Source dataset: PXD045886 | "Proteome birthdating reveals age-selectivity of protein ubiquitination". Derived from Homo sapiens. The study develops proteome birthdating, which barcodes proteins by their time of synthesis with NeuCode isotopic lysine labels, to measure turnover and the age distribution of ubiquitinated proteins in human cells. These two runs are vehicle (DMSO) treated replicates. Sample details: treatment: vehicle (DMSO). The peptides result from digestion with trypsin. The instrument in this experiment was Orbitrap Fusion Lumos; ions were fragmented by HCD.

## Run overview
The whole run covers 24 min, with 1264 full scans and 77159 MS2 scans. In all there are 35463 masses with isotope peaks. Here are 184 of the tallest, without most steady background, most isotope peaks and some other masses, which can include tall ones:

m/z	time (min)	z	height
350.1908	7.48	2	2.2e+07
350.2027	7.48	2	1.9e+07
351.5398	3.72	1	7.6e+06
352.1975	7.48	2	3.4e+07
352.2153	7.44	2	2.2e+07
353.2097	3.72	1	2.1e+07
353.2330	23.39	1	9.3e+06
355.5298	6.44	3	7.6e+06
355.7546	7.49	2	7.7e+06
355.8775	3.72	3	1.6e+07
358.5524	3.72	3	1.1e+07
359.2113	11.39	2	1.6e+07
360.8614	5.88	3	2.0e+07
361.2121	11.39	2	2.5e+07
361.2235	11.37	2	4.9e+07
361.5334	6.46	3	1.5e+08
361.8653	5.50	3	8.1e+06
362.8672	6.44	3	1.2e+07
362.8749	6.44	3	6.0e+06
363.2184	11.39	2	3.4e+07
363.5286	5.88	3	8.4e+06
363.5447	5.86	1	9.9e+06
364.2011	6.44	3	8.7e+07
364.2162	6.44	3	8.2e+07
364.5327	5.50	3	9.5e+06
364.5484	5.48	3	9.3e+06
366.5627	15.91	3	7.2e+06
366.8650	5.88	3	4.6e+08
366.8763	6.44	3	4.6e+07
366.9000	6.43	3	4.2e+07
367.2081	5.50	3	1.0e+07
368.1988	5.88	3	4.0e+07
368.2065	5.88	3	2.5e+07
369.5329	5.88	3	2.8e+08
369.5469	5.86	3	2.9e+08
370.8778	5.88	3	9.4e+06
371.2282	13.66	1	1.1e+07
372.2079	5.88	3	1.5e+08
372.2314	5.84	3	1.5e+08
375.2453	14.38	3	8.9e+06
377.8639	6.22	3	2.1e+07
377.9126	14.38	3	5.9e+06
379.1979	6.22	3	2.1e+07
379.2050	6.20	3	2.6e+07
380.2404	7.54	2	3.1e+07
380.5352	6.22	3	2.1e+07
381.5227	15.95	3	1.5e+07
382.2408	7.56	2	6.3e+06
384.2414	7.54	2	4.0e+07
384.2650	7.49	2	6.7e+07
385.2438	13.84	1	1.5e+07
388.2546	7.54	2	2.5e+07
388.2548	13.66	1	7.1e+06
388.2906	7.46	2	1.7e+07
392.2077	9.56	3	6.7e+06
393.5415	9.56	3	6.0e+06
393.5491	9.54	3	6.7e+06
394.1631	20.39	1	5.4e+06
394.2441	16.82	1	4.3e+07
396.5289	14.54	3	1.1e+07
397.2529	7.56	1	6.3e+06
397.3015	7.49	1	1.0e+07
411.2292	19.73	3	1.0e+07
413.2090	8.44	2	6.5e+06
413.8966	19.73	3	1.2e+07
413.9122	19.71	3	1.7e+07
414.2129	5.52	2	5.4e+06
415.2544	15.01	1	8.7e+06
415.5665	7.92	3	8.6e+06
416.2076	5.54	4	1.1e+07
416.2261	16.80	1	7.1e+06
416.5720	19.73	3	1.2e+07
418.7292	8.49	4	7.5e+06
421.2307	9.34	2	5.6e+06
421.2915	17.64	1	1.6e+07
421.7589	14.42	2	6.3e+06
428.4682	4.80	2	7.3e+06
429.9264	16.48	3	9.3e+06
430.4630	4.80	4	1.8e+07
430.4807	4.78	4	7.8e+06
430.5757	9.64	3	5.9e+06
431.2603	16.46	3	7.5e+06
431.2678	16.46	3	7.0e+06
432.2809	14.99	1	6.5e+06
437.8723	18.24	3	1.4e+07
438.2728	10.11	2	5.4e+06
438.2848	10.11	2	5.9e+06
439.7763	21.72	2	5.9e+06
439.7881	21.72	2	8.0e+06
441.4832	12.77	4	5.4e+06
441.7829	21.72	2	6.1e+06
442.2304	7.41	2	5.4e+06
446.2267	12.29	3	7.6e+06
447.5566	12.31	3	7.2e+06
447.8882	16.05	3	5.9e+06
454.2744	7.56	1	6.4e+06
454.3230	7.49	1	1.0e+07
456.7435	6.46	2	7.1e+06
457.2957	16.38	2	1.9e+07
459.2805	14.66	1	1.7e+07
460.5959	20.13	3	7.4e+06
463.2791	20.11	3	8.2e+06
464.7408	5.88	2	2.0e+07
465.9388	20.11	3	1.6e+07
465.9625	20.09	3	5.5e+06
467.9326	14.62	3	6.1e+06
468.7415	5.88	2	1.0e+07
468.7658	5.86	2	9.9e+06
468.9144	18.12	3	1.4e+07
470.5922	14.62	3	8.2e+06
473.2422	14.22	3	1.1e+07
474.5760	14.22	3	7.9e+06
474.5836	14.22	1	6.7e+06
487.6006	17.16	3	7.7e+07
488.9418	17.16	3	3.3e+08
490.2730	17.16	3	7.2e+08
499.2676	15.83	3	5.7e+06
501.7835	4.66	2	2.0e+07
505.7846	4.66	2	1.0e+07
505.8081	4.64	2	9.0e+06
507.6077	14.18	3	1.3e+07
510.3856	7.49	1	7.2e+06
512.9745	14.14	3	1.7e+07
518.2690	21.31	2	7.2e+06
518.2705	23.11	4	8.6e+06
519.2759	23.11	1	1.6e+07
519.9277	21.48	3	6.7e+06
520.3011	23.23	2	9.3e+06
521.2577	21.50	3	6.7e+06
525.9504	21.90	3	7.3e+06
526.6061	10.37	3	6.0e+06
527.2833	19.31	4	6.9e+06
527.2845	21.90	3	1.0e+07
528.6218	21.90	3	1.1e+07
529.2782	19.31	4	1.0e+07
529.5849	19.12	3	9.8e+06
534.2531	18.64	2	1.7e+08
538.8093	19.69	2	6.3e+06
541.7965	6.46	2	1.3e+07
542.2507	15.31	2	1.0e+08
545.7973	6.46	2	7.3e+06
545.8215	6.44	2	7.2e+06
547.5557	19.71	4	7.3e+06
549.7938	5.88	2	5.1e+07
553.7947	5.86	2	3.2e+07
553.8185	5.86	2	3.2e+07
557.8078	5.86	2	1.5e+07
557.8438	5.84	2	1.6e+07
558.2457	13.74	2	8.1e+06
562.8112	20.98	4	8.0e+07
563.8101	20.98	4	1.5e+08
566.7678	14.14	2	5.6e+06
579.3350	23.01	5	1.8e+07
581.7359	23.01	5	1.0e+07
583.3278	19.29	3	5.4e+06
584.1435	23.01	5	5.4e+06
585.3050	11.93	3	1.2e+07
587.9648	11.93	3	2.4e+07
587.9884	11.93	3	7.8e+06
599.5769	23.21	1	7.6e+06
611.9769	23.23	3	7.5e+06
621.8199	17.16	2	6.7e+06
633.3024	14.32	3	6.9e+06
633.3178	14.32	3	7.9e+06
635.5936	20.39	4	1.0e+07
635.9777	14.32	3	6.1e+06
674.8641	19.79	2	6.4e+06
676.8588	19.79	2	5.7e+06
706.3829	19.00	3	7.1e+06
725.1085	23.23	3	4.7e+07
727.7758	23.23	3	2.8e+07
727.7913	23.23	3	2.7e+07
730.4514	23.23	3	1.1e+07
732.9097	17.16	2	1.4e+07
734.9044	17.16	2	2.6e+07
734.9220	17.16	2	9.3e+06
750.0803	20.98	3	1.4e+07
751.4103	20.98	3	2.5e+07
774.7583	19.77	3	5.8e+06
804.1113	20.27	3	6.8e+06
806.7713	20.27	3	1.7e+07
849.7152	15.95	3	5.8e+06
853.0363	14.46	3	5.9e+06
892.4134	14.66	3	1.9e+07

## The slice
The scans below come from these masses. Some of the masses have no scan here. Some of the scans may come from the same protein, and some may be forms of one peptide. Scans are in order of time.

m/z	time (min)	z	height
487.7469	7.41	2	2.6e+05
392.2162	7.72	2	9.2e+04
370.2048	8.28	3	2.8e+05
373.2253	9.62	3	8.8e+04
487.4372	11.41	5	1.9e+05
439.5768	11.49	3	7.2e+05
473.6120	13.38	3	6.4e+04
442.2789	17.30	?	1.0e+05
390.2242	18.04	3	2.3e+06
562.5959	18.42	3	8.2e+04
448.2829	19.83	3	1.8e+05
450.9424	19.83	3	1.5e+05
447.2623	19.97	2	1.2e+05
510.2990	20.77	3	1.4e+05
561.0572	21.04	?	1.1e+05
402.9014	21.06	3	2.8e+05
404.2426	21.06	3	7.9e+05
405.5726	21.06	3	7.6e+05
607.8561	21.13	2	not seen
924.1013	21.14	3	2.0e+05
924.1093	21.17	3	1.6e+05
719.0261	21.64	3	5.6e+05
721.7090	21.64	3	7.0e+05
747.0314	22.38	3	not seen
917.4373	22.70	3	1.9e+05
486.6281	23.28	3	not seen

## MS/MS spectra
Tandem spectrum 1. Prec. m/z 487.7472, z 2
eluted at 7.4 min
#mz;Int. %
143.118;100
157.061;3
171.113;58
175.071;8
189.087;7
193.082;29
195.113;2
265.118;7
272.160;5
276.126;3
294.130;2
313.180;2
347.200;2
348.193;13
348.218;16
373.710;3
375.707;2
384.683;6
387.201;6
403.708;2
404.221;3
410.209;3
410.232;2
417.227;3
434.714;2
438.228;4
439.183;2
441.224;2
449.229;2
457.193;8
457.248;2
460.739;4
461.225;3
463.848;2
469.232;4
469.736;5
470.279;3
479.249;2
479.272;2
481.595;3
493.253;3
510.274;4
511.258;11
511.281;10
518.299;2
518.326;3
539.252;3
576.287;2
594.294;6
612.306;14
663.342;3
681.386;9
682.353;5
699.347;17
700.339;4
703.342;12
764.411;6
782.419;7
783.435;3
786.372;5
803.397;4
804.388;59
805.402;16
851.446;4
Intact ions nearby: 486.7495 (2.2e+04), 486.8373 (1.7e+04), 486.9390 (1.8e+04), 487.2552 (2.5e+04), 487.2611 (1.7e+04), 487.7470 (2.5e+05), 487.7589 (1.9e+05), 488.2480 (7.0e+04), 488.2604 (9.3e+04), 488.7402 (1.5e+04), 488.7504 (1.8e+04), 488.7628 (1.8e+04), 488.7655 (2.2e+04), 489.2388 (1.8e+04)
Best hit: unknown

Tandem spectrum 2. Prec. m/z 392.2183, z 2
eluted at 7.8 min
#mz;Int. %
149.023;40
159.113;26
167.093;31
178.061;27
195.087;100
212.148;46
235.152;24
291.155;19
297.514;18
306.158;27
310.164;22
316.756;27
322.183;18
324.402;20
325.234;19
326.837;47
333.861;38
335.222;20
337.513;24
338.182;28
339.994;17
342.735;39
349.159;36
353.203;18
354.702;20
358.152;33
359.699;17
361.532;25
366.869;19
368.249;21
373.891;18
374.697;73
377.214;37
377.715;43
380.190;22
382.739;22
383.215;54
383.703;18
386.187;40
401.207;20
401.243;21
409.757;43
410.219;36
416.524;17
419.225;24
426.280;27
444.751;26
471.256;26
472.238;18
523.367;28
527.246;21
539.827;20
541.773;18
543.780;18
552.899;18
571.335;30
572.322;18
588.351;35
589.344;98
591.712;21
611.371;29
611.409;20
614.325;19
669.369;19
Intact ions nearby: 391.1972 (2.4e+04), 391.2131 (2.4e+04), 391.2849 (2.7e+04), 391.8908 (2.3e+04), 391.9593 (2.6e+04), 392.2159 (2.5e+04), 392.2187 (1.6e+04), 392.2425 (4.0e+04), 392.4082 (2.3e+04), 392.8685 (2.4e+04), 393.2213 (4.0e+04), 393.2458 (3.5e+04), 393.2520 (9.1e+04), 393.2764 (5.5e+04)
Best hit: GHYTIGK(+8)
Match probability: 90%
Close rivals: nothing close
Protein: Tubulin alpha-1A chain (TUBA1A, Q71U36) (or a close relative)
Identified fragments: 195.087 (b2), 589.344 (y5), 383.215 (parent-H2O++), 212.148 (y2), 358.152 (b3), 167.093 (a2), 571.335 (y5-H2O), 426.280 (y4), 354.702 (y6-H2O++), 325.234 (y3), 383.703 (parent-NH3++), 572.322 (y5-NH3)

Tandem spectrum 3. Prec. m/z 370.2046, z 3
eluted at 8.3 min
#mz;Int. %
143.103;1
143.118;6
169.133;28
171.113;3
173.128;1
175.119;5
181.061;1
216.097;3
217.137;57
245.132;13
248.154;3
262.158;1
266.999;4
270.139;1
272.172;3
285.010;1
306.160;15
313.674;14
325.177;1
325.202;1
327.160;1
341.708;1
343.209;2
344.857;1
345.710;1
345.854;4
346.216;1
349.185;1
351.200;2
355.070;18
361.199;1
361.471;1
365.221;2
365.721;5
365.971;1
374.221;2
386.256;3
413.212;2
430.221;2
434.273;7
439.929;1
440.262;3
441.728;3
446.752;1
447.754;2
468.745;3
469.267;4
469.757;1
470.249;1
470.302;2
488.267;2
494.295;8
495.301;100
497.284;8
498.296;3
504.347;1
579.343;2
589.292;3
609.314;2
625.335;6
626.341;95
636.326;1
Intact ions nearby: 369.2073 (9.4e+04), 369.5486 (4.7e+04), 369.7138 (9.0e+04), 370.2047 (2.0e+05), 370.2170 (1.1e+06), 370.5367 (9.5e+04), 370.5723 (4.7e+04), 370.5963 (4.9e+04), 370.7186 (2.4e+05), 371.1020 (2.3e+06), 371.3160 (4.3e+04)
Best hit: no confident match

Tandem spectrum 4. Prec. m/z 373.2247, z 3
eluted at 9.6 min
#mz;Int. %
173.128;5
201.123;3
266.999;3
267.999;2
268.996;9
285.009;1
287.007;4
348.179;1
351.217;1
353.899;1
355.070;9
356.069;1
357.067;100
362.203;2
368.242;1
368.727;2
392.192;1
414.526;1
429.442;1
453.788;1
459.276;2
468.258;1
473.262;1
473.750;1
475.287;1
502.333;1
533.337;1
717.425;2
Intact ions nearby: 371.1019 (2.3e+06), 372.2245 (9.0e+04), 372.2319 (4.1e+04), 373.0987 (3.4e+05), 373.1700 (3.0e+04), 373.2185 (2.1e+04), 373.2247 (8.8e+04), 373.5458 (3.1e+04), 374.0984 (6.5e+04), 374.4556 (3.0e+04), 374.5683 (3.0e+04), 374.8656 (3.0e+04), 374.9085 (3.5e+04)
Best hit: TVTVK(gg)ISQK
Match probability: 90%
Close rivals: nothing close
Protein: Aldehyde dehydrogenase 1A1 (ALDH1A1, P00352)
Identified fragments: 173.128 (a2), 201.123 (b2), 459.276 (y7++), 362.203 (y3), 717.425 (y5), 475.287 (y4)

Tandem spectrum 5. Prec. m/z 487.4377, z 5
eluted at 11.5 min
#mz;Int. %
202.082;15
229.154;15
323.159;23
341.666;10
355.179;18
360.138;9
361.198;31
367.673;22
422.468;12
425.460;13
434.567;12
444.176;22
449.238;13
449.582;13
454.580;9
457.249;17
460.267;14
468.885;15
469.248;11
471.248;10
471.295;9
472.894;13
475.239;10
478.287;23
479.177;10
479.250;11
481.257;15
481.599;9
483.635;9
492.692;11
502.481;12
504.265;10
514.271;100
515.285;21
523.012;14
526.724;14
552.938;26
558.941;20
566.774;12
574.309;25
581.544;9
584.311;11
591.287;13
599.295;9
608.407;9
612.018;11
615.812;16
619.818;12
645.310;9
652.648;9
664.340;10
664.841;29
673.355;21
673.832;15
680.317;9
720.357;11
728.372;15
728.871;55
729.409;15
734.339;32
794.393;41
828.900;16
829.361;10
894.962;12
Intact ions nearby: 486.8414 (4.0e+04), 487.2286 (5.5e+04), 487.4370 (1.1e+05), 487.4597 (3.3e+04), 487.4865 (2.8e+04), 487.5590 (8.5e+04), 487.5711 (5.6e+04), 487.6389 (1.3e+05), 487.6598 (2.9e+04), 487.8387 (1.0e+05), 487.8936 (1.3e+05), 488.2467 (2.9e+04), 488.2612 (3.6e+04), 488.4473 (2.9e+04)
Best hit: unidentified

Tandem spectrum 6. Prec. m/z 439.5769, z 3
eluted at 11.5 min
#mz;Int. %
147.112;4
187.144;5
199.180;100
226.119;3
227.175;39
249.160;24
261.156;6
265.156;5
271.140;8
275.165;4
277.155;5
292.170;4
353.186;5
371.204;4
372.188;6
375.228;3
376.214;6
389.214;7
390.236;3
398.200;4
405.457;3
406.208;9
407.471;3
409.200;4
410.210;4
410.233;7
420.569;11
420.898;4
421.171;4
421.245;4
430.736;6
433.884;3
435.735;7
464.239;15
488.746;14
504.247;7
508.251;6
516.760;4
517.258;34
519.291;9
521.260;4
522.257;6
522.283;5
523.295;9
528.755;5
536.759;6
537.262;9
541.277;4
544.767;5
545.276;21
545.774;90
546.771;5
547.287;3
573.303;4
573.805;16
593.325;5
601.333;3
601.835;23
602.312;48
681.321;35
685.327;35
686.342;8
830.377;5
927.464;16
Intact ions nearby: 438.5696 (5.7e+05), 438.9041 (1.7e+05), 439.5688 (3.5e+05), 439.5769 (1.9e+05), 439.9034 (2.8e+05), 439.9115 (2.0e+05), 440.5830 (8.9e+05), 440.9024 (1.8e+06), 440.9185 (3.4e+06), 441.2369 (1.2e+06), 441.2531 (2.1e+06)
Best hit: unidentified

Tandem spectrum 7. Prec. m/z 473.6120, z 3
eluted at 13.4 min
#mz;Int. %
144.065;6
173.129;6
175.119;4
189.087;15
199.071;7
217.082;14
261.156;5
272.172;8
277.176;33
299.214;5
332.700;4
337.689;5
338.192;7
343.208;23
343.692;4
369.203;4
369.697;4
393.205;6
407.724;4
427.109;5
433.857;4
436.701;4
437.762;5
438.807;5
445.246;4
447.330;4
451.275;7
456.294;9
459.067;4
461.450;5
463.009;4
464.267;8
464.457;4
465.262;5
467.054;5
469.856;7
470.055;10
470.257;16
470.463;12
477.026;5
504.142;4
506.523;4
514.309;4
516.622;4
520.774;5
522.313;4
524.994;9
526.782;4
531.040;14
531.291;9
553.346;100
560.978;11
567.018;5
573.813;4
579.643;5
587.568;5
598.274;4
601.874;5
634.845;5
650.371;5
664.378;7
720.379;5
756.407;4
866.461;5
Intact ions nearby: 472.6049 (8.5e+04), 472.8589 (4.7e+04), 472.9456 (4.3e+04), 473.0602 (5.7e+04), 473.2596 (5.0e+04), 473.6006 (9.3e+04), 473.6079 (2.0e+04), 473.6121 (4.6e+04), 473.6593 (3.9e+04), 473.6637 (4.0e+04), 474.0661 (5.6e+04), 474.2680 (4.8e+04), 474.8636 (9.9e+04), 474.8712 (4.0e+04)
Best hit: no reliable match

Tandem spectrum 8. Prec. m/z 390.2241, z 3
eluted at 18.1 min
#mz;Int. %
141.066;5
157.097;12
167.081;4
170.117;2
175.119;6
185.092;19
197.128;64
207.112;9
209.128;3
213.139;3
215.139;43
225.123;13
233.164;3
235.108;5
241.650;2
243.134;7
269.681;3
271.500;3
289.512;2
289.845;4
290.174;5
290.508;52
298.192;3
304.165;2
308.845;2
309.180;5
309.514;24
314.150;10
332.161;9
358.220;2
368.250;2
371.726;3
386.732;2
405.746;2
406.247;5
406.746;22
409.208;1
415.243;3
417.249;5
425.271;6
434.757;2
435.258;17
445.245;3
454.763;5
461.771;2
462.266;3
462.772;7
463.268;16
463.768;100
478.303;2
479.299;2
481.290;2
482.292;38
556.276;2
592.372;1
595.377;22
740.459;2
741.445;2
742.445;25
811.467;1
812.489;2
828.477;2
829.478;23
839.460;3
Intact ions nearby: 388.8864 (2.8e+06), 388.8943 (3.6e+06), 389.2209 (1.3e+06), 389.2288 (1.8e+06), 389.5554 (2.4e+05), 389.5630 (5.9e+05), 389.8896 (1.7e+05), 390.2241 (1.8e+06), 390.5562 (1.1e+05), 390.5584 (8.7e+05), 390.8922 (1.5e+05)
Best hit: no reliable match

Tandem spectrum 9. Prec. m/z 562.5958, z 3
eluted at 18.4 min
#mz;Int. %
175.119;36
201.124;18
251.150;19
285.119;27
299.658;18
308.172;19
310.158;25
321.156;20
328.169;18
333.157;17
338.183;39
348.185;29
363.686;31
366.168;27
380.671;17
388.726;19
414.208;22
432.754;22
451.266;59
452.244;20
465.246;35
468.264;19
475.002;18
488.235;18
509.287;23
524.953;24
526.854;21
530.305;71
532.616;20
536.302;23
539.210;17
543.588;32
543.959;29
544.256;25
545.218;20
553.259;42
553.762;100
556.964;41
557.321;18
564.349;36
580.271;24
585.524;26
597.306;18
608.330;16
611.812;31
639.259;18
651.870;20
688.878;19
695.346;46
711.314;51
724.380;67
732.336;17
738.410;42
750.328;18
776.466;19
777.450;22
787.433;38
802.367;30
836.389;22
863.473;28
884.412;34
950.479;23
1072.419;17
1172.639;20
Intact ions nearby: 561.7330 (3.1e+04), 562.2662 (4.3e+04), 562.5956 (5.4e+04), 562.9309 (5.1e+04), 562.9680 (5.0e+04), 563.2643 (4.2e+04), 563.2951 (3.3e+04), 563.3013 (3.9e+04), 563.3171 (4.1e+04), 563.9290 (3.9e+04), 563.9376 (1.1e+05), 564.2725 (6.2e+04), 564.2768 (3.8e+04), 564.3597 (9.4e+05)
Best hit: HGK(gg)YMAC(cam)C(cam)LLYR
Match probability: 99%
Close rivals: nothing close
Protein: Tubulin alpha-1A chain (TUBA1A, Q71U36) (or a close relative)
Identified fragments: 724.380 (y5), 451.266 (y3), 338.183 (y2), 175.119 (y1), 564.349 (y4), 884.412 (y6), 802.367 (b6), 366.168 (b5++), 321.156 (y2-NH3)

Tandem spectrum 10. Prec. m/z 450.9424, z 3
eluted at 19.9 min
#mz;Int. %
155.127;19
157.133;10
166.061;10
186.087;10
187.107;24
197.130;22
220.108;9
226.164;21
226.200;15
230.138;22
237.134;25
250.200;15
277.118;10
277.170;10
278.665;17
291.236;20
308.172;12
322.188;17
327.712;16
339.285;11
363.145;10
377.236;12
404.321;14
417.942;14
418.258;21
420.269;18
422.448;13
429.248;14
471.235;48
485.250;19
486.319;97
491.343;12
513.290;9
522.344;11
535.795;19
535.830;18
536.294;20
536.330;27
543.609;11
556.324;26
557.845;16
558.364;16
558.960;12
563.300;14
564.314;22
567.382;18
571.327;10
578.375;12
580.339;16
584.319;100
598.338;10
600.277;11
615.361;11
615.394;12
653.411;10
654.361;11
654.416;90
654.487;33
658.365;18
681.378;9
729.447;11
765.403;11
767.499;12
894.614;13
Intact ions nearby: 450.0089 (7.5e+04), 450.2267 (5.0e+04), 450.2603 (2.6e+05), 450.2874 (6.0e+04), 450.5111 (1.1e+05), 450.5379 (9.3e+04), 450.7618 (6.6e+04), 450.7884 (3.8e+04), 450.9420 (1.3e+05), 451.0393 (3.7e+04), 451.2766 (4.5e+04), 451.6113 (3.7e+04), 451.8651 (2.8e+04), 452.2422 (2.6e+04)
Best hit: VHAYIISYLK(+8)K(+8)
Match probability: 99%
Close rivals: nothing close
Protein: EH domain-containing protein 4 (EHD4, Q9H223) (or a close relative)
Identified fragments: 584.319 (b5), 654.416 (y5), 471.235 (b4), 556.324 (a5), 237.134 (b2), 291.236 (y2), 155.127 (y1), 485.250 (internal HAYI), 567.382 (y4), 557.845 (y9++), 327.712 (y5++), 404.321 (y3), 767.499 (y6), 308.172 (b3)

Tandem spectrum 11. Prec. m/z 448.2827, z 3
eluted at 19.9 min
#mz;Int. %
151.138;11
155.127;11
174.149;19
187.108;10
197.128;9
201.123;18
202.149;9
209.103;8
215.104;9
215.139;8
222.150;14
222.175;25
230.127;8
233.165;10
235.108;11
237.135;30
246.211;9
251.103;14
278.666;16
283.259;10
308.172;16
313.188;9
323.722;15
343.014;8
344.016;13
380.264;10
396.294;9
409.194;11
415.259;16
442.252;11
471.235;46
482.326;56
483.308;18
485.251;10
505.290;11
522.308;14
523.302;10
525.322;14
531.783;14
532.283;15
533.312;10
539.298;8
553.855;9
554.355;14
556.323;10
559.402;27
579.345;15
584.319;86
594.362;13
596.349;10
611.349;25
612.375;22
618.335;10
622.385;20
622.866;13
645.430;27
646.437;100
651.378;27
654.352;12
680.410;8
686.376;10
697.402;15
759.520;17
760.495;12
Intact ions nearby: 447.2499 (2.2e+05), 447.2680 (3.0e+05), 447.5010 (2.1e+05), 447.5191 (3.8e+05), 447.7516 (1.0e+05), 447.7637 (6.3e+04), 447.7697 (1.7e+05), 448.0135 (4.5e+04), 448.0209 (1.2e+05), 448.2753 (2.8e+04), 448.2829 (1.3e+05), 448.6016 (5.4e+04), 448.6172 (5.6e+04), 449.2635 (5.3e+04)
Against scan 10, the neutral mass is about 7.98 Da lighter. The peaks in common include scan 10's b2, b3, b4 and b5. Moved by the same mass, divided by the ion's charge: that scan's y2 to 283.259, y4 to 559.402, y5 to 646.437, y5++ to 323.722, y6 to 759.520.
Best hit: VHAYIISYLK(+4)K(+4)
Match probability: 99%
Close rivals: nothing close
Protein: EH domain-containing protein 4 (EHD4, Q9H223) (or a close relative)
Identified fragments: 646.437 (y5), 584.319 (b5), 471.235 (b4), 237.135 (b2), 559.402 (y4), 622.385 (y10++), 759.520 (y6), 308.172 (b3), 415.259 (y10+++), 697.402 (b6), 323.722 (y5++), 151.138 (y1), 556.323 (a5), 380.264 (y6++), 283.259 (y2), 485.251 (internal HAYI), 553.855 (y9++)

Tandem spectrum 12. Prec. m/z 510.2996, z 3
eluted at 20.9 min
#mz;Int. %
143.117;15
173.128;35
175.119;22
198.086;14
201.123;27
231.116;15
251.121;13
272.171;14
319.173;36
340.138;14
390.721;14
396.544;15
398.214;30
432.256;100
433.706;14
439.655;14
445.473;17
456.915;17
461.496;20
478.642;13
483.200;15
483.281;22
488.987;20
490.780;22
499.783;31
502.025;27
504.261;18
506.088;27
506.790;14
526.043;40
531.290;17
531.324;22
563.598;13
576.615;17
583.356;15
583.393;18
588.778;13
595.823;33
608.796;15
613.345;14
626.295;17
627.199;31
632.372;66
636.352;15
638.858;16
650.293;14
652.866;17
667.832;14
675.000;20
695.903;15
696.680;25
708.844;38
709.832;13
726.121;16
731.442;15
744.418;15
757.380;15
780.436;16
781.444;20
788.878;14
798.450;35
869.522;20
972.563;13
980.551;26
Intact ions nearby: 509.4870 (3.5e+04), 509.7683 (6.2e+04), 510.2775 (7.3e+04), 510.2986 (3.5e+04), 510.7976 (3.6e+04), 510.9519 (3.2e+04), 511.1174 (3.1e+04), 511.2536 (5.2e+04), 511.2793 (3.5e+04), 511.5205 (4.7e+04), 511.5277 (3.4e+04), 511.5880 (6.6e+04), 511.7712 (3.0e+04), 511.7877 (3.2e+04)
Best hit: RLDVVAGSVTVLSGR
Match probability: 99%
Close rivals: nothing close
Protein: EMILIN-1 (EMILIN1, Q9Y6C2)
Identified fragments: 432.256 (y4), 632.372 (y6), 319.173 (y3), 798.450 (b8), 499.783 (b10++), 980.551 (b10-H2O), 490.780 (b10-H2O++), 175.119 (y1), 531.324 (y5), 780.436 (b8-H2O), 731.442 (y7), 583.356 (b5), 390.721 (b8-H2O++)

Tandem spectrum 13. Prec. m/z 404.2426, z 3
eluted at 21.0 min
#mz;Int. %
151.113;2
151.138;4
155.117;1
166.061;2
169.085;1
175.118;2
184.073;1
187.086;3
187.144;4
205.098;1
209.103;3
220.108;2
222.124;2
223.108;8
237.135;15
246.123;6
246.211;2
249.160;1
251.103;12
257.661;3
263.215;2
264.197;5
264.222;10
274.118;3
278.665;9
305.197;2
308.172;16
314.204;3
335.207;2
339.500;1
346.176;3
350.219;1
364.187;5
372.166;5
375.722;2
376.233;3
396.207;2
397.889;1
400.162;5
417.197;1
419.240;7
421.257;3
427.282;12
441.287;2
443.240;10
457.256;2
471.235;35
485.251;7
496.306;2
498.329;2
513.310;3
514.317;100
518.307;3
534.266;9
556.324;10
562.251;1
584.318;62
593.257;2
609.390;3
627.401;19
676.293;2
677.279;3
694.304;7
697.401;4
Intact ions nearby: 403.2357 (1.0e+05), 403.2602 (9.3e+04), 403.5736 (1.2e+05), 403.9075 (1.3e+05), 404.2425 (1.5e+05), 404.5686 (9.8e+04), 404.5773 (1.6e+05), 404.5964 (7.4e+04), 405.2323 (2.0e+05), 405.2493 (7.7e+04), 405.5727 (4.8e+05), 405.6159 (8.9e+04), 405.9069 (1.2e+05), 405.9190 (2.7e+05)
Relative to scan 11, the neutral mass is about 132.12 Da lighter. The peaks in common include scan 11's b2, b3, b4, b5, b6 and y1. Shifted by that mass, divided by the ion's charge: that scan's y4 to 427.282 (y3 here), y5 to 514.317 (y4 here), y5++ to 257.661 (y4++ here), y6 to 627.401 (y5 here), y6++ to 314.204 (y5++ here).
Best hit: VHAYIISYLK(+4)
Match probability: 99%
Close rivals: nothing close
Protein: EH domain-containing protein 4 (EHD4, Q9H223) (or a close relative)
Identified fragments: 514.317 (y4), 584.318 (b5), 471.235 (b4), 627.401 (y5), 308.172 (b3), 237.135 (b2), 251.103 (internal SY), 427.282 (y3), 264.222 (y2), 443.240 (a4), 556.324 (y9++), 223.108 (internal SY-CO), 485.251 (internal HAYI), 364.187 (internal ISY), 372.166 (internal HAY), 151.138 (y1), 697.401 (b6), 257.661 (y4++), 346.176 (internal ISY-H2O), 314.204 (y5++), 609.390 (y5-H2O), 209.103 (internal HA), 496.306 (y4-H2O), 305.197 (y5-H2O++), 246.211 (y2-H2O)

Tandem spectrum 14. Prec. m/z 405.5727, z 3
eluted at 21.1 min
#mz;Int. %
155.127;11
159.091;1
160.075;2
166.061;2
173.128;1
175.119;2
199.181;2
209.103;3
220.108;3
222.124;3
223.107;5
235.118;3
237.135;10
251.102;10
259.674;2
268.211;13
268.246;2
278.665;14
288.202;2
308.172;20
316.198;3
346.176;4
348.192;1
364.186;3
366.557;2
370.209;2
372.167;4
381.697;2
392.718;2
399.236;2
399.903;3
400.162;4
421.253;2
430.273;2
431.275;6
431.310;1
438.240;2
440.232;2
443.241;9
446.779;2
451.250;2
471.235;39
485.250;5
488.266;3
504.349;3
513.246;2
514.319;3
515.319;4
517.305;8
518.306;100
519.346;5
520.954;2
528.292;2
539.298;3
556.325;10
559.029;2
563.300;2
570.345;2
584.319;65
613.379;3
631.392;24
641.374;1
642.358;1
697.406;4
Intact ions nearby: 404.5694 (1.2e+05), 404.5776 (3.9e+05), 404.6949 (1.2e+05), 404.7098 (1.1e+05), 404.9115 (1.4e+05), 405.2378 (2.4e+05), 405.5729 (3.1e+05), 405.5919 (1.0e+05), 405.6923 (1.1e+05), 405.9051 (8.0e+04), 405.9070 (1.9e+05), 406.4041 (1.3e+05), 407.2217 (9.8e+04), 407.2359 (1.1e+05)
Against scan 10, this peptide measures about 136.11 Da lighter. The peaks in common include that scan's b2, b3, b4, b5 and y1. Shifted by that mass: that scan's y3 to 268.211 (y2 here), y4 to 431.275 (y3 here), y5 to 518.306 (y4 here), y6 to 631.392 (y5 here).
Best hit: VHAYIISYLK(+8)
Match probability: 99%
Close rivals: nothing close
Protein: EH domain-containing protein 4 (EHD4, Q9H223) (or a close relative)
Identified fragments: 518.306 (y4), 584.319 (b5), 471.235 (b4), 631.392 (y5), 308.172 (b3), 268.211 (y2), 155.127 (y1), 556.325 (a5), 237.135 (b2), 251.102 (internal SY), 443.241 (a4), 431.275 (y3), 223.107 (internal SY-CO), 485.250 (internal HAYI), 372.167 (internal HAY), 346.176 (internal ISY-H2O), 697.406 (b6), 209.103 (internal HA), 364.186 (internal ISY), 613.379 (y5-H2O), 316.198 (y5++), 392.718 (b7++), 348.192 (internal AYI)

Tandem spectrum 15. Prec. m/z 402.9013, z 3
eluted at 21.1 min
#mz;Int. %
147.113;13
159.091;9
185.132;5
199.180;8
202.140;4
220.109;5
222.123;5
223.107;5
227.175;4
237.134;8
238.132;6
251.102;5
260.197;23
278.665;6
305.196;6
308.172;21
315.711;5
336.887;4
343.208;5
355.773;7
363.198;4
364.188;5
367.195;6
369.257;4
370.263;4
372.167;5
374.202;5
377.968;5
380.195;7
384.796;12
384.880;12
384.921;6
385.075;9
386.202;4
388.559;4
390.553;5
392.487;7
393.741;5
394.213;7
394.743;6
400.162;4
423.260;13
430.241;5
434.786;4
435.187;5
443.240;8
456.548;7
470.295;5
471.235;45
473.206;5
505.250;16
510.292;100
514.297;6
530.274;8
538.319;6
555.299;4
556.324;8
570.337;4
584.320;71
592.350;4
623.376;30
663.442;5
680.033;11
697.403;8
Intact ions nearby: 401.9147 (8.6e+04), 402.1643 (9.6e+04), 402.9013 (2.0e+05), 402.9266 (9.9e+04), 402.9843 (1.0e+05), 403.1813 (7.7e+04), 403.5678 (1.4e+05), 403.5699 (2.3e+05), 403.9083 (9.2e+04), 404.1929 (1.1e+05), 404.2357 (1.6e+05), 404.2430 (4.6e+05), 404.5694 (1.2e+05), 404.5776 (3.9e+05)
Relative to scan 13, the neutral mass is about 4.02 Da lighter. The peaks in common include that scan's b2, b3, b4, b5 and b6. Moved by the same mass: scan 13's y1 to 147.113, y2 to 260.197, y3 to 423.260, y4 to 510.292, y5 to 623.376.
Best hit: VHAYIISYLK
Match probability: 99%
Close rivals: nothing close
Protein: EH domain-containing protein 4 (EHD4, Q9H223) (or a close relative)
Identified fragments: 510.292 (y4), 584.320 (b5), 471.235 (b4), 623.376 (y5), 260.197 (y2), 308.172 (b3), 147.113 (y1), 423.260 (y3), 199.180 (internal II-CO), 556.324 (a5), 237.134 (b2), 443.240 (a4), 697.403 (b6), 372.167 (internal HAY), 364.188 (internal ISY), 223.107 (internal SY-CO), 251.102 (internal SY), 227.175 (internal II)

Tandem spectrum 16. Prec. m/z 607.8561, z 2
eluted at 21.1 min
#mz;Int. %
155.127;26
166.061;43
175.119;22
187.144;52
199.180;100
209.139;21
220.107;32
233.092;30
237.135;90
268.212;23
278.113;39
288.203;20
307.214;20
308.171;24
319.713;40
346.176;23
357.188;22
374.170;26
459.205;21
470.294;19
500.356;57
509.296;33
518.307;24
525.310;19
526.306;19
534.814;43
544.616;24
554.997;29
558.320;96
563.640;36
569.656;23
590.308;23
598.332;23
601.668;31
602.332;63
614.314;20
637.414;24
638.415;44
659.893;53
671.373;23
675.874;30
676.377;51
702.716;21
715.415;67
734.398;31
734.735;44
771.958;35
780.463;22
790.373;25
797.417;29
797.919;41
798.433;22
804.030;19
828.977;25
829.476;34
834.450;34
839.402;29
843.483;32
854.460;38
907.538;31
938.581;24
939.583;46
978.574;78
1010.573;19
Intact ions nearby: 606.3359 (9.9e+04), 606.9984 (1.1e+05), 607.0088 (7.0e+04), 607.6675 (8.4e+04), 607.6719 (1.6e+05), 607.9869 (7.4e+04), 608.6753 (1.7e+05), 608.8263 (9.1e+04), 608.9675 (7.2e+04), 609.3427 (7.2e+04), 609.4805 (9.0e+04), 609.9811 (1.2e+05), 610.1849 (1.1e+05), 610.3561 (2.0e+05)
The same neutral mass as scan 14, at another charge and at about the same time. The peaks in common include scan 14's b2, b3, y1, y2 and y4.
Best hit: VHAYIISYLK(+8)
Match probability: 99%
Close rivals: nothing close
Protein: EH domain-containing protein 4 (EHD4, Q9H223) (or a close relative)
Identified fragments: 558.320 (y9++), 237.135 (b2), 978.574 (y8), 907.538 (y7), 155.127 (y1), 308.171 (b3), 518.307 (y4), 268.212 (y2), 209.139 (a2)

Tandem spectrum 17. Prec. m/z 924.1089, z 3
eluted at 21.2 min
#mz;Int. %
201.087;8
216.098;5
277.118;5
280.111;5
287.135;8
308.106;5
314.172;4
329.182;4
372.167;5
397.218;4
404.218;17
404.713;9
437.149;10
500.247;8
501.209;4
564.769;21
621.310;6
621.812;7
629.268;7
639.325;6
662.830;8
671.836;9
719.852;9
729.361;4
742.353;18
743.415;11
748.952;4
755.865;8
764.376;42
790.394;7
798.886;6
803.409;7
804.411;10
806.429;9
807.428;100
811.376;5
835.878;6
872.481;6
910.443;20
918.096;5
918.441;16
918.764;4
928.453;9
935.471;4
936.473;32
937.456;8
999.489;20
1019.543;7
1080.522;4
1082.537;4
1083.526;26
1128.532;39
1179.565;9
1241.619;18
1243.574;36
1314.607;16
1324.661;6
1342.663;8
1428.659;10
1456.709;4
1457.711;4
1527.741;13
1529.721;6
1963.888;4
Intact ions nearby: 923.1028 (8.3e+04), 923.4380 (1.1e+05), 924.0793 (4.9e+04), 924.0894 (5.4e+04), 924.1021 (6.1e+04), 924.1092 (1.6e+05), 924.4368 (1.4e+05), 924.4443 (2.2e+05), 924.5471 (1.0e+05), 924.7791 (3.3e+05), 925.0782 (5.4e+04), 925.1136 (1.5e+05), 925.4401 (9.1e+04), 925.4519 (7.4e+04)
Best hit: AYHEQLSVAEITNAC(cam)FEPANQM(ox)VK(+4)
Match probability: 99%
Close rivals: nothing close
Protein: Tubulin alpha-1A chain (TUBA1A, Q71U36) (or a close relative)
Identified fragments: 807.428 (y7), 764.376 (b14++), 1128.532 (b10), 1243.574 (y10), 936.473 (y8), 564.769 (b10++), 999.489 (b9), 910.443 (b8-H2O), 742.353 (b6), 1241.619 (b11), 404.218 (y7++), 1314.607 (y11), 918.441 (parent-NH3+++), 1527.741 (b14), 437.149 (internal C(cam)FE), 1428.659 (y12), 719.852 (b13-H2O++), 928.453 (b8), 671.836 (b12++), 500.247 (b9++), 287.135 (internal TNA), 755.865 (b14-NH3++), 662.830 (b12-H2O++), 201.087 (internal AE), 1342.663 (b12), 629.268 (b5), 1019.543 (y9-CH4SO), 621.812 (b11++ isotope), 872.481 (y8-CH4SO), 835.878 (b15-NH3++), 621.310 (b11++), 1324.661 (b12-H2O), 308.106 (internal C(cam)F), 216.098 (internal TN), 372.167 (b3), 918.096 (parent-H2O+++), 811.376 (b7-H2O), 280.111 (internal C(cam)F-CO), 277.118 (internal FE), 1457.711 (b13 isotope), 1963.888 (b17), 501.209 (b4), 314.172 (internal AEI), 329.182 (internal QLS), 1456.709 (b13)

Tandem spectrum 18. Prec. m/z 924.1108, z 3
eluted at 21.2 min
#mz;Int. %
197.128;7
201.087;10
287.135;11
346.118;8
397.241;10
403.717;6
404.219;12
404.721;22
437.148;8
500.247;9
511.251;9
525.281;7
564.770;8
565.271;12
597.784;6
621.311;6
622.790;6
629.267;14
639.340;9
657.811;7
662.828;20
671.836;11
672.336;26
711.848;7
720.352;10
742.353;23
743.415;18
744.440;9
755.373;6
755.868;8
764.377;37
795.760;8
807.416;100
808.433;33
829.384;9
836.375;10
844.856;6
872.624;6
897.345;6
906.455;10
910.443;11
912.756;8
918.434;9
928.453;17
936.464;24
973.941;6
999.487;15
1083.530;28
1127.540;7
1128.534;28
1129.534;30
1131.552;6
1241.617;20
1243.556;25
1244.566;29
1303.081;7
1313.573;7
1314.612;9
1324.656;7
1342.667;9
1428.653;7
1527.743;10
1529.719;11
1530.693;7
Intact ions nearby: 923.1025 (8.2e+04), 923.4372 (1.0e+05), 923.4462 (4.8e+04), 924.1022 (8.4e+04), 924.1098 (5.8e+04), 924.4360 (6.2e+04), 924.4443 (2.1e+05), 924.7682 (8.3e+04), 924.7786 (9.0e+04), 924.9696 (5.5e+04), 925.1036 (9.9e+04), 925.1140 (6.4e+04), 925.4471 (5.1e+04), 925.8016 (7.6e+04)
Same precursor as scan 17 and at about the same time. The peaks in common include that scan's b11++, b12, b12++, b14, b14++, y7++, y11 and y12.
Best hit: AYHEQLSVAEITNAC(cam)FEPANQM(ox)VK(+4)
Match probability: 99%
Close rivals: nothing close
Protein: Tubulin alpha-1A chain (TUBA1A, Q71U36) (or a close relative)
Identified fragments: 764.377 (b14++), 1129.534 (b10 isotope), 1128.534 (b10), 742.353 (b6), 662.828 (b12-H2O++), 1241.617 (b11), 928.453 (b8), 999.487 (b9), 629.267 (b5), 404.219 (y7++), 565.271 (b10++ isotope), 671.836 (b12++), 910.443 (b8-H2O), 287.135 (internal TNA), 397.241 (y3), 201.087 (internal AE), 1527.743 (b14), 1342.667 (b12), 918.434 (parent-NH3+++), 1314.612 (y11), 639.340 (y5), 500.247 (b9++), 829.384 (b7), 564.770 (b10++), 437.148 (internal C(cam)FE), 755.868 (b14-NH3++), 346.118 (internal NAC(cam)), 1324.656 (b12-H2O), 657.811 (y11++), 1428.653 (y12), 755.373 (b14-H2O++), 973.941 (b17-NH3++), 621.311 (b11++)

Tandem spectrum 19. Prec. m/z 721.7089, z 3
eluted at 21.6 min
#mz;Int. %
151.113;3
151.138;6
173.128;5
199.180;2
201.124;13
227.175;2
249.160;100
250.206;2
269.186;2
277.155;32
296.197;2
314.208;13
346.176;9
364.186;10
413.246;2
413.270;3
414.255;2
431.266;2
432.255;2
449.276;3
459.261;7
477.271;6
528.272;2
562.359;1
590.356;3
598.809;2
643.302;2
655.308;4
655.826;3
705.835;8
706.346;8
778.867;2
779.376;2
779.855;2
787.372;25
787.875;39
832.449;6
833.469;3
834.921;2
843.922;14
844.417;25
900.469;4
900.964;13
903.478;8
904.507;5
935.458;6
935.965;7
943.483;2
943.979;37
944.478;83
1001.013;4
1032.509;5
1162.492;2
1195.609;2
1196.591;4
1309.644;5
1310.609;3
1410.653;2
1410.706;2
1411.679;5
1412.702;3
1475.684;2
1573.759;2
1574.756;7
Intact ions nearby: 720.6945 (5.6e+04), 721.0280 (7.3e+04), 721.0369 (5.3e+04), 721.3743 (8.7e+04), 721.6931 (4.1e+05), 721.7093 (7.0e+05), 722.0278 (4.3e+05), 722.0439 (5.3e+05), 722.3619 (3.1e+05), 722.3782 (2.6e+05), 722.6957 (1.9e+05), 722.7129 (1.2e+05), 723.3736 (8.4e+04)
Best hit: YISLIYTNYEAGK(+4)DDYVK(+4)
Match probability: 99%
Close rivals: nothing close
Protein: Glutathione S-transferase P (GSTP1, P09211)
Identified fragments: 249.160 (a2), 943.979 (y16++), 277.155 (b2), 844.417 (y14++ isotope), 843.922 (y14++), 314.208 (internal ISL), 201.124 (internal IS), 364.186 (b3), 346.176 (b3-H2O), 459.261 (b4-H2O), 477.271 (b4), 151.138 (y1), 173.128 (internal IS-CO), 1309.644 (y11), 900.469 (y15++), 449.276 (a4), 413.270 (y3), 590.356 (b5), 1573.759 (y13), 834.921 (y14-H2O++), 296.197 (internal ISL-H2O), 199.180 (internal LI-CO), 1195.609 (y10), 250.206 (y2), 1410.706 (y12), 778.867 (y13-NH3++), 227.175 (internal LI), 562.359 (a5)

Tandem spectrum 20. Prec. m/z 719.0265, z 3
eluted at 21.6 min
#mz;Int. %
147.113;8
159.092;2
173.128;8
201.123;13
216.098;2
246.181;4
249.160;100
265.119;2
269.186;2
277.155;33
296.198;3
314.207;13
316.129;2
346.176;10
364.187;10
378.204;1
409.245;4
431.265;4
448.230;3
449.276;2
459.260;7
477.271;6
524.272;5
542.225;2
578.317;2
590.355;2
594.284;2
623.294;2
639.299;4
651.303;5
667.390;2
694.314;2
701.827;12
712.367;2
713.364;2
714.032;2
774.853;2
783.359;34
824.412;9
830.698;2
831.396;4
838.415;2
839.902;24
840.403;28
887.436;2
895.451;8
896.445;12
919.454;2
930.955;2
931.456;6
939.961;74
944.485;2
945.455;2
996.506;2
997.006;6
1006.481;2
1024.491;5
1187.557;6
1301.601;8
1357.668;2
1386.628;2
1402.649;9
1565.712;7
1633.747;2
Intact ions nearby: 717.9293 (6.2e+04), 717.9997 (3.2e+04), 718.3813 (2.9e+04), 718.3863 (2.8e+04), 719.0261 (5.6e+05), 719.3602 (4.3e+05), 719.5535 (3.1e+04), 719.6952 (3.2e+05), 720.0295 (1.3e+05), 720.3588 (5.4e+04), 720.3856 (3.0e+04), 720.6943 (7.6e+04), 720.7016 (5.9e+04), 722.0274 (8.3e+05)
Compared with scan 19, this peptide measures about 8.05 Da lighter. Shared peaks include that scan's b2, b3, b4 and b5. Moved by the same mass, divided by the ion's charge: that scan's y10 to 1187.557, y11 to 1301.601, y12 to 1402.649, y13 to 1565.712, y14++ to 839.902.
Best hit: YISLIYTNYEAGKDDYVK
Match probability: 99%
Close rivals: nothing close
Protein: Glutathione S-transferase P (GSTP1, P09211)
Identified fragments: 249.160 (a2), 939.961 (y16++), 783.359 (y13++), 277.155 (b2), 840.403 (y14++ isotope), 839.902 (y14++), 314.207 (internal ISL), 201.123 (internal IS), 701.827 (y12++), 896.445 (y15++), 364.187 (b3), 346.176 (b3-H2O), 824.412 (y7), 1402.649 (y12), 895.451 (y8), 147.113 (y1), 173.128 (internal IS-CO), 1301.601 (y11), 1565.712 (y13), 459.260 (b4-H2O), 1187.557 (y10), 477.271 (b4), 651.303 (y11++), 524.272 (y4), 1024.491 (y9), 246.181 (y2), 639.299 (y5), 409.245 (y3), 831.396 (y14-NH3++), 296.198 (internal ISL-H2O), 448.230 (y8++), 774.853 (y13-NH3++), 594.284 (y10++), 265.119 (internal YT), 449.276 (a4), 930.955 (y16-H2O++), 590.355 (b5), 996.506 (y17++), 887.436 (y15-H2O++), 1006.481 (y9-H2O), 216.098 (internal TN), 542.225 (internal YTNY), 378.204 (internal IYT)

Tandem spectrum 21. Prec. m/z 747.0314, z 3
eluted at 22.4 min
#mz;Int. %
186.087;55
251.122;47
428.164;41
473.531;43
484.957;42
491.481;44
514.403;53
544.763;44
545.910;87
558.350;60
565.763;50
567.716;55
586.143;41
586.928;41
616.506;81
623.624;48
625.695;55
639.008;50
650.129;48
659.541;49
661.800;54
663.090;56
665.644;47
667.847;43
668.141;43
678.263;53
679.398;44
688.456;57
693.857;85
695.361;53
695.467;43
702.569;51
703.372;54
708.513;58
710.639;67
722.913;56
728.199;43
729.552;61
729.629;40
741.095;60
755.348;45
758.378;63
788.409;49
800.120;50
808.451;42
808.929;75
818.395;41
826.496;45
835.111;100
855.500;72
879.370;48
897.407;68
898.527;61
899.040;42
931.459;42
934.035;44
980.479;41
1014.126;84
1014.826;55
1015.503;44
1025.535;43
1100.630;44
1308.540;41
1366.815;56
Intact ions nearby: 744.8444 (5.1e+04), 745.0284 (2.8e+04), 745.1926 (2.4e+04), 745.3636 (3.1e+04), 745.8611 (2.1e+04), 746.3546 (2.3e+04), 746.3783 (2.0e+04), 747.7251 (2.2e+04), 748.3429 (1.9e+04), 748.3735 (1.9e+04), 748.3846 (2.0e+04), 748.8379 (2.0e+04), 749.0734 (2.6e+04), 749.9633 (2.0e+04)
Best hit: QAFQIGSPWR(+10)TM(ox)DASER(+10)GR(+10)
Match probability: 30%
Close rivals: nothing close
Protein: Aldehyde dehydrogenase 1A1 (ALDH1A1, P00352), if the peptide is right
Identified fragments: 695.361 (y6), 1015.503 (b9)

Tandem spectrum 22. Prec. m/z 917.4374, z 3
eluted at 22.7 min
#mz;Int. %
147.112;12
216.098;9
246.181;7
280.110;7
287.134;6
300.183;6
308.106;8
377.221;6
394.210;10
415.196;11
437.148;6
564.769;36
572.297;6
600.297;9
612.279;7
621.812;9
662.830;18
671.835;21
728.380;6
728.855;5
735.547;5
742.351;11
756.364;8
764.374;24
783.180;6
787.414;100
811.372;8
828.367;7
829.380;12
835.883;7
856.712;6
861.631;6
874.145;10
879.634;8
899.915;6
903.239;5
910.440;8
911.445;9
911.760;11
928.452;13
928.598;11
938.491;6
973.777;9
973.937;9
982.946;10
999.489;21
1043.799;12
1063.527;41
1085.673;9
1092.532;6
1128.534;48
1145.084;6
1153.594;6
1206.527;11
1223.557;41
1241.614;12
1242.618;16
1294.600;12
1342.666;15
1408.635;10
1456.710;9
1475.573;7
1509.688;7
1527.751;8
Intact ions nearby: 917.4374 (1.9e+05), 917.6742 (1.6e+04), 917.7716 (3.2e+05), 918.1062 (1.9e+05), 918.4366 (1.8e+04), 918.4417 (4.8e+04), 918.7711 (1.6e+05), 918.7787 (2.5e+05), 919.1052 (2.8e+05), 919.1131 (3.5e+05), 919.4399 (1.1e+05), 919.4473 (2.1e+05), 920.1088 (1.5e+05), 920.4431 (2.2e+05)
Against scan 17, this peptide measures about 20.01 Da lighter. Recurring here: scan 17's b10, b10++, b11, b12, b12++, b13, b14 and b14++. Shifted by that mass, divided by the ion's charge: that scan's y7 to 787.414, y7++ to 394.210, y10 to 1223.557, y11 to 1294.600, y12 to 1408.635.
Best hit: AYHEQLSVAEITNAC(cam)FEPANQMVK
Match probability: 99%
Close rivals: nothing close
Protein: Tubulin alpha-1A chain (TUBA1A, Q71U36) (or a close relative)
Identified fragments: 787.414 (y7), 1128.534 (b10), 1063.527 (y9), 1223.557 (y10), 564.769 (b10++), 764.374 (b14++), 999.489 (b9), 671.835 (b12++), 662.830 (b12-H2O++), 1242.618 (b11 isotope), 1342.666 (b12), 928.452 (b8), 1294.600 (y11), 829.380 (b7), 1241.614 (b11), 147.112 (y1), 911.760 (parent-NH3+++), 742.351 (b6), 415.196 (b7++), 1206.527 (y10-NH3), 1408.635 (y12), 394.210 (y7++), 216.098 (internal TN), 973.937 (b17-NH3++), 911.445 (b8-H2O isotope), 1456.710 (b13), 1527.751 (b14), 811.372 (b7-H2O), 308.106 (internal C(cam)F), 910.440 (b8-H2O), 1509.688 (y13), 835.883 (b15-NH3++), 246.181 (y2), 612.279 (y10++), 280.110 (internal C(cam)F-CO), 437.148 (internal C(cam)FE), 377.221 (y3), 287.134 (internal TNA), 728.855 (b13++)

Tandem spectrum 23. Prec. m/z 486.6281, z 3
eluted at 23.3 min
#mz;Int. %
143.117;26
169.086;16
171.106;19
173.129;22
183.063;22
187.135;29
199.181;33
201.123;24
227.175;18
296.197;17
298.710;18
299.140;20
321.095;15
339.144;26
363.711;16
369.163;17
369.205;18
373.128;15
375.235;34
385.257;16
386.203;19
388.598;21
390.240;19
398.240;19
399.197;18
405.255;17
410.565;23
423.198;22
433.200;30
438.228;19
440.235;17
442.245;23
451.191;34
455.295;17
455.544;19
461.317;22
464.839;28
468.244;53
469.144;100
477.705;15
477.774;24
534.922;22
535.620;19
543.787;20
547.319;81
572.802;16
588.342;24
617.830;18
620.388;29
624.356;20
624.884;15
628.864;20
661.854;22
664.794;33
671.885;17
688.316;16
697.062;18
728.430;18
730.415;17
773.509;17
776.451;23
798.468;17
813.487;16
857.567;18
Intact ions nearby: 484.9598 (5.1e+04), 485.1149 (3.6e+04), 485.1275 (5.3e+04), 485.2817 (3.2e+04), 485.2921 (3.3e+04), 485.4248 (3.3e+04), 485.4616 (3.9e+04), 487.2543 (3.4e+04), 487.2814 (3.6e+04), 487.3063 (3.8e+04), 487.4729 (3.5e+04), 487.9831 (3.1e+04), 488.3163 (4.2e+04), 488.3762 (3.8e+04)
Best hit: LIGQIVSSITASLR
Match probability: 35%
Close rivals: nothing close
Protein: Tubulin alpha-1A chain (TUBA1A, Q71U36) (or a close relative), if the peptide is right
Identified fragments: 547.319 (y5), 375.235 (y3), 199.181 (a2), 227.175 (b2), 798.468 (b8), 730.415 (y7-NH3)

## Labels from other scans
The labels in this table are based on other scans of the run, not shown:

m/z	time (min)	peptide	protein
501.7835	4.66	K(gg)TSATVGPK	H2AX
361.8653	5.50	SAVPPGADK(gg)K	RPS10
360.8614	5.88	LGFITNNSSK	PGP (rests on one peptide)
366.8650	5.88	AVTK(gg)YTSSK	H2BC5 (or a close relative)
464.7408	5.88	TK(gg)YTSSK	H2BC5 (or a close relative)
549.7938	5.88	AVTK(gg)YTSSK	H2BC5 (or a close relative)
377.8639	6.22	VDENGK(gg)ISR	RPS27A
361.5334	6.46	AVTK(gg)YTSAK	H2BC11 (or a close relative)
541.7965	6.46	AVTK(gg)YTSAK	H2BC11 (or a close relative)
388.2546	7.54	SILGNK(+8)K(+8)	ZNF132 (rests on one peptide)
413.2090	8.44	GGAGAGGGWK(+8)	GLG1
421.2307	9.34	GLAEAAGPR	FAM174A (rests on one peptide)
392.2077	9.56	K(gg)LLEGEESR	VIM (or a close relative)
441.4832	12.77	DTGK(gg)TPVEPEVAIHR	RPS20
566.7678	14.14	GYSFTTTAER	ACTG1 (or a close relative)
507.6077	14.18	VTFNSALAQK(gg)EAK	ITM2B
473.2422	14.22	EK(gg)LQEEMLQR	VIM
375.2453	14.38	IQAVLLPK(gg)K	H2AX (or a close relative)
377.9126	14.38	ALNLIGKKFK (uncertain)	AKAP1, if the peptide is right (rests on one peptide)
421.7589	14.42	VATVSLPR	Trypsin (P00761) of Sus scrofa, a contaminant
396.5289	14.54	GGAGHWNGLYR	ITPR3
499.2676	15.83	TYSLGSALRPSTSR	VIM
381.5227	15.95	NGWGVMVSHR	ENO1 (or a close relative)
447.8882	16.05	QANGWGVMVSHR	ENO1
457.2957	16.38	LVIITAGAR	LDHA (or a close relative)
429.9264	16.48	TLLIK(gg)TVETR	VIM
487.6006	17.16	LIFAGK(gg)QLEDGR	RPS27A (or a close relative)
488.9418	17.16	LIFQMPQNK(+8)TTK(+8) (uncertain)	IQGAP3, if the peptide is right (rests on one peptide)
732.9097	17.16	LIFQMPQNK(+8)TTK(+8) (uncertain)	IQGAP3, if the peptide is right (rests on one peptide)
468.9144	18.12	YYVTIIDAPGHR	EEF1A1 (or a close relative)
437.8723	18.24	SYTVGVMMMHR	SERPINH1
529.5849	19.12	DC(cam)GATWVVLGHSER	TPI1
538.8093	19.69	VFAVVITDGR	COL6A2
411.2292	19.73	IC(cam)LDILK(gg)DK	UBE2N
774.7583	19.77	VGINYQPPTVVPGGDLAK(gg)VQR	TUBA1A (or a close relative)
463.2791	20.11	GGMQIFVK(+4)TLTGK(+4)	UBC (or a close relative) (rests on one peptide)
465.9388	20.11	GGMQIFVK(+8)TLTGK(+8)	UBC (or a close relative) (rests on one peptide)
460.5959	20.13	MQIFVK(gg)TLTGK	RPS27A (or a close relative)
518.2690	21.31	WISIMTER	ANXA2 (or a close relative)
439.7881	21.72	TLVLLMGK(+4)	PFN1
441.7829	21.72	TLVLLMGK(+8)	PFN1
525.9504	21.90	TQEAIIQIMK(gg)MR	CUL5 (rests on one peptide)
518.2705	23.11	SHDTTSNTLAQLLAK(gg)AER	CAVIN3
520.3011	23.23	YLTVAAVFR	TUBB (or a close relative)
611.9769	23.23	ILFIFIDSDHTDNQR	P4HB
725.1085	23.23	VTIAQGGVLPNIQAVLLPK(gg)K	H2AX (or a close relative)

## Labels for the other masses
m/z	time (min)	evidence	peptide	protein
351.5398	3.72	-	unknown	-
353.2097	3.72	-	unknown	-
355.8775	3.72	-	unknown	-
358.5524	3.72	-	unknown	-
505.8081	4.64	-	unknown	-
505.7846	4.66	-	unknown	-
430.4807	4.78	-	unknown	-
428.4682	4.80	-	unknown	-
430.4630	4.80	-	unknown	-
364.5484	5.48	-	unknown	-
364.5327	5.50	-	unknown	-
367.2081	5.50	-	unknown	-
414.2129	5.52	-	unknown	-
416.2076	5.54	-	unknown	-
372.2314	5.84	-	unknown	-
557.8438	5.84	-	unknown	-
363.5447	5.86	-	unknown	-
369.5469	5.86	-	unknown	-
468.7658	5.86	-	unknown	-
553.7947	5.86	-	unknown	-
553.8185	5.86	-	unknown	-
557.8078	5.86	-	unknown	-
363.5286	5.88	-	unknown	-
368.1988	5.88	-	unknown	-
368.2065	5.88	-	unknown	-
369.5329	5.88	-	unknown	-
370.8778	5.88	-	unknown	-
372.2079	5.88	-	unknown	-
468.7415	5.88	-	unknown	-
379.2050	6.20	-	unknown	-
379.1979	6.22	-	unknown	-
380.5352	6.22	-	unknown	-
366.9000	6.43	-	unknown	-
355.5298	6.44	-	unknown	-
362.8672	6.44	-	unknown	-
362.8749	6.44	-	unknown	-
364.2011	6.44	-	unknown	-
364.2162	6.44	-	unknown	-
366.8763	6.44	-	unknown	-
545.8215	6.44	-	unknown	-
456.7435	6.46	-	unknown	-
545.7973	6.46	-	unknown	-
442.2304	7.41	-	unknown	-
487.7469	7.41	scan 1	unknown	-
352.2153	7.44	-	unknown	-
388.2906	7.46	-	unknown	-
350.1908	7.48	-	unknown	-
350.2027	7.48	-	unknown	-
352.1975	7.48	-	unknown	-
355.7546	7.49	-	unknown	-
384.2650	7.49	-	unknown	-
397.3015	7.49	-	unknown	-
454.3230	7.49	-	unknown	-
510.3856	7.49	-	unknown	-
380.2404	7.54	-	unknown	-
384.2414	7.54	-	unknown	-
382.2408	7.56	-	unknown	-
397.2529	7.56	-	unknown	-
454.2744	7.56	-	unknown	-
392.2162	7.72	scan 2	GHYTIGK(+8)	TUBA1A (or a close relative)
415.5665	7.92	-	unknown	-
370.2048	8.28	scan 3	unknown	-
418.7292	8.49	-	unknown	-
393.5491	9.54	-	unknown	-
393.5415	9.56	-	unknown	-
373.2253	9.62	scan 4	TVTVK(gg)ISQK	ALDH1A1
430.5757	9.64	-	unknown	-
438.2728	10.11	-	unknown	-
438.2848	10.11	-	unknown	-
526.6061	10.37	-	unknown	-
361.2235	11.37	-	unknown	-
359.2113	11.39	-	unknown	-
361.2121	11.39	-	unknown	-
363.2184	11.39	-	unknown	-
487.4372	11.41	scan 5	unknown	-
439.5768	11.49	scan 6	unknown	-
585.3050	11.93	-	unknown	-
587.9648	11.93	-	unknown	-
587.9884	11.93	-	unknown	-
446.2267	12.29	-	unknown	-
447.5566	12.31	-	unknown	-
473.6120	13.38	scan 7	unknown	-
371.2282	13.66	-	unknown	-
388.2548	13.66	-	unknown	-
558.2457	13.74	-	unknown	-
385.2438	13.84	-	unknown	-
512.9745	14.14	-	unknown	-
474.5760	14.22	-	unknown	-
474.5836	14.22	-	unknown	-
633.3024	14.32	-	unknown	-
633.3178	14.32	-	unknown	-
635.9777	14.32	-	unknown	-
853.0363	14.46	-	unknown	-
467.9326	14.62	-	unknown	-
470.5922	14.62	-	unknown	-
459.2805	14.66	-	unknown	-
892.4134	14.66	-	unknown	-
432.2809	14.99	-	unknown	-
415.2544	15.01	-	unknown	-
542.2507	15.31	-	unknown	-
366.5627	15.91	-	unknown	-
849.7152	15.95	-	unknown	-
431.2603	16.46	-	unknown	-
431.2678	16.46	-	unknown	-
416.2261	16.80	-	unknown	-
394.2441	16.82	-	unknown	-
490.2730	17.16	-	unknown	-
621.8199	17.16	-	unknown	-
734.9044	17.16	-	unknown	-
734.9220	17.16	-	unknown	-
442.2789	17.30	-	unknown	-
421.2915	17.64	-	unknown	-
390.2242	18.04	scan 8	unknown	-
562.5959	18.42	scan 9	HGK(gg)YMAC(cam)C(cam)LLYR	TUBA1A (or a close relative)
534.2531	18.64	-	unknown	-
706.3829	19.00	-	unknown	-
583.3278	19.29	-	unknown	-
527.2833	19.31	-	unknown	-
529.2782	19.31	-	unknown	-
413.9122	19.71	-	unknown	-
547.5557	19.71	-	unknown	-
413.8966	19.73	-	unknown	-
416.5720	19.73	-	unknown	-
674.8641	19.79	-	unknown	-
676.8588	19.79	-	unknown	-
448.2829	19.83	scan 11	VHAYIISYLK(+4)K(+4)	EHD4 (or a close relative)
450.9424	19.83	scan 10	VHAYIISYLK(+8)K(+8)	EHD4 (or a close relative)
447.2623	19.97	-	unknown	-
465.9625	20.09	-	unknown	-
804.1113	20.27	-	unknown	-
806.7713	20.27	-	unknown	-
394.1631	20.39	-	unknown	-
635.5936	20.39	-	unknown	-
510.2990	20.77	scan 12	RLDVVAGSVTVLSGR	EMILIN1
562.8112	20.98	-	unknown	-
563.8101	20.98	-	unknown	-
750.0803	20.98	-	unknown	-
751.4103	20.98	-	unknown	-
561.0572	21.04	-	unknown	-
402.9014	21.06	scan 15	VHAYIISYLK	EHD4 (or a close relative)
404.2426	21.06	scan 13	VHAYIISYLK(+4)	EHD4 (or a close relative)
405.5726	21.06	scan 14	VHAYIISYLK(+8)	EHD4 (or a close relative)
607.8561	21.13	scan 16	VHAYIISYLK(+8)	EHD4 (or a close relative)
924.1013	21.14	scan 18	AYHEQLSVAEITNAC(cam)FEPANQM(ox)VK(+4)	TUBA1A (or a close relative)
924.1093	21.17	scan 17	AYHEQLSVAEITNAC(cam)FEPANQM(ox)VK(+4)	TUBA1A (or a close relative)
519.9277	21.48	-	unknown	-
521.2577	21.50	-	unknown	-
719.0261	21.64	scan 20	YISLIYTNYEAGKDDYVK	GSTP1
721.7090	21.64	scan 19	YISLIYTNYEAGK(+4)DDYVK(+4)	GSTP1
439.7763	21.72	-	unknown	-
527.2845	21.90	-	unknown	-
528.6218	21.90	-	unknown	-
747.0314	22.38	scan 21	QAFQIGSPWR(+10)TM(ox)DASER(+10)GR(+10) (only a guess)	ALDH1A1, if the peptide is right
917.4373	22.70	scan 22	AYHEQLSVAEITNAC(cam)FEPANQMVK	TUBA1A (or a close relative)
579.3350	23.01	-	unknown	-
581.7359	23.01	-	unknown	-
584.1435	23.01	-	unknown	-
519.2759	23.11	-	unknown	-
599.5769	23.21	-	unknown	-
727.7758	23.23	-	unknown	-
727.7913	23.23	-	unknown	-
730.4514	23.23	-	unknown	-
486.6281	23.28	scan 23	LIGQIVSSITASLR (only a guess)	TUBA1A (or a close relative), if the peptide is right
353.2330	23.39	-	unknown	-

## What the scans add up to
- Scans 2, 9, 17, 18 and 22: 3 peptides of Tubulin alpha-1A chain (TUBA1A, Q71U36). These scans cover residues 106-112, 281-304 and 309-320 of its 451 residues. Each could also come from a close relative. Scan 23 may belong here too.
- Scans 10, 11, 13, 14, 15 and 16: 2 peptides of EH domain-containing protein 4 (EHD4, Q9H223). These scans cover residues 309-319 of its 541 residues. Each could also come from a close relative.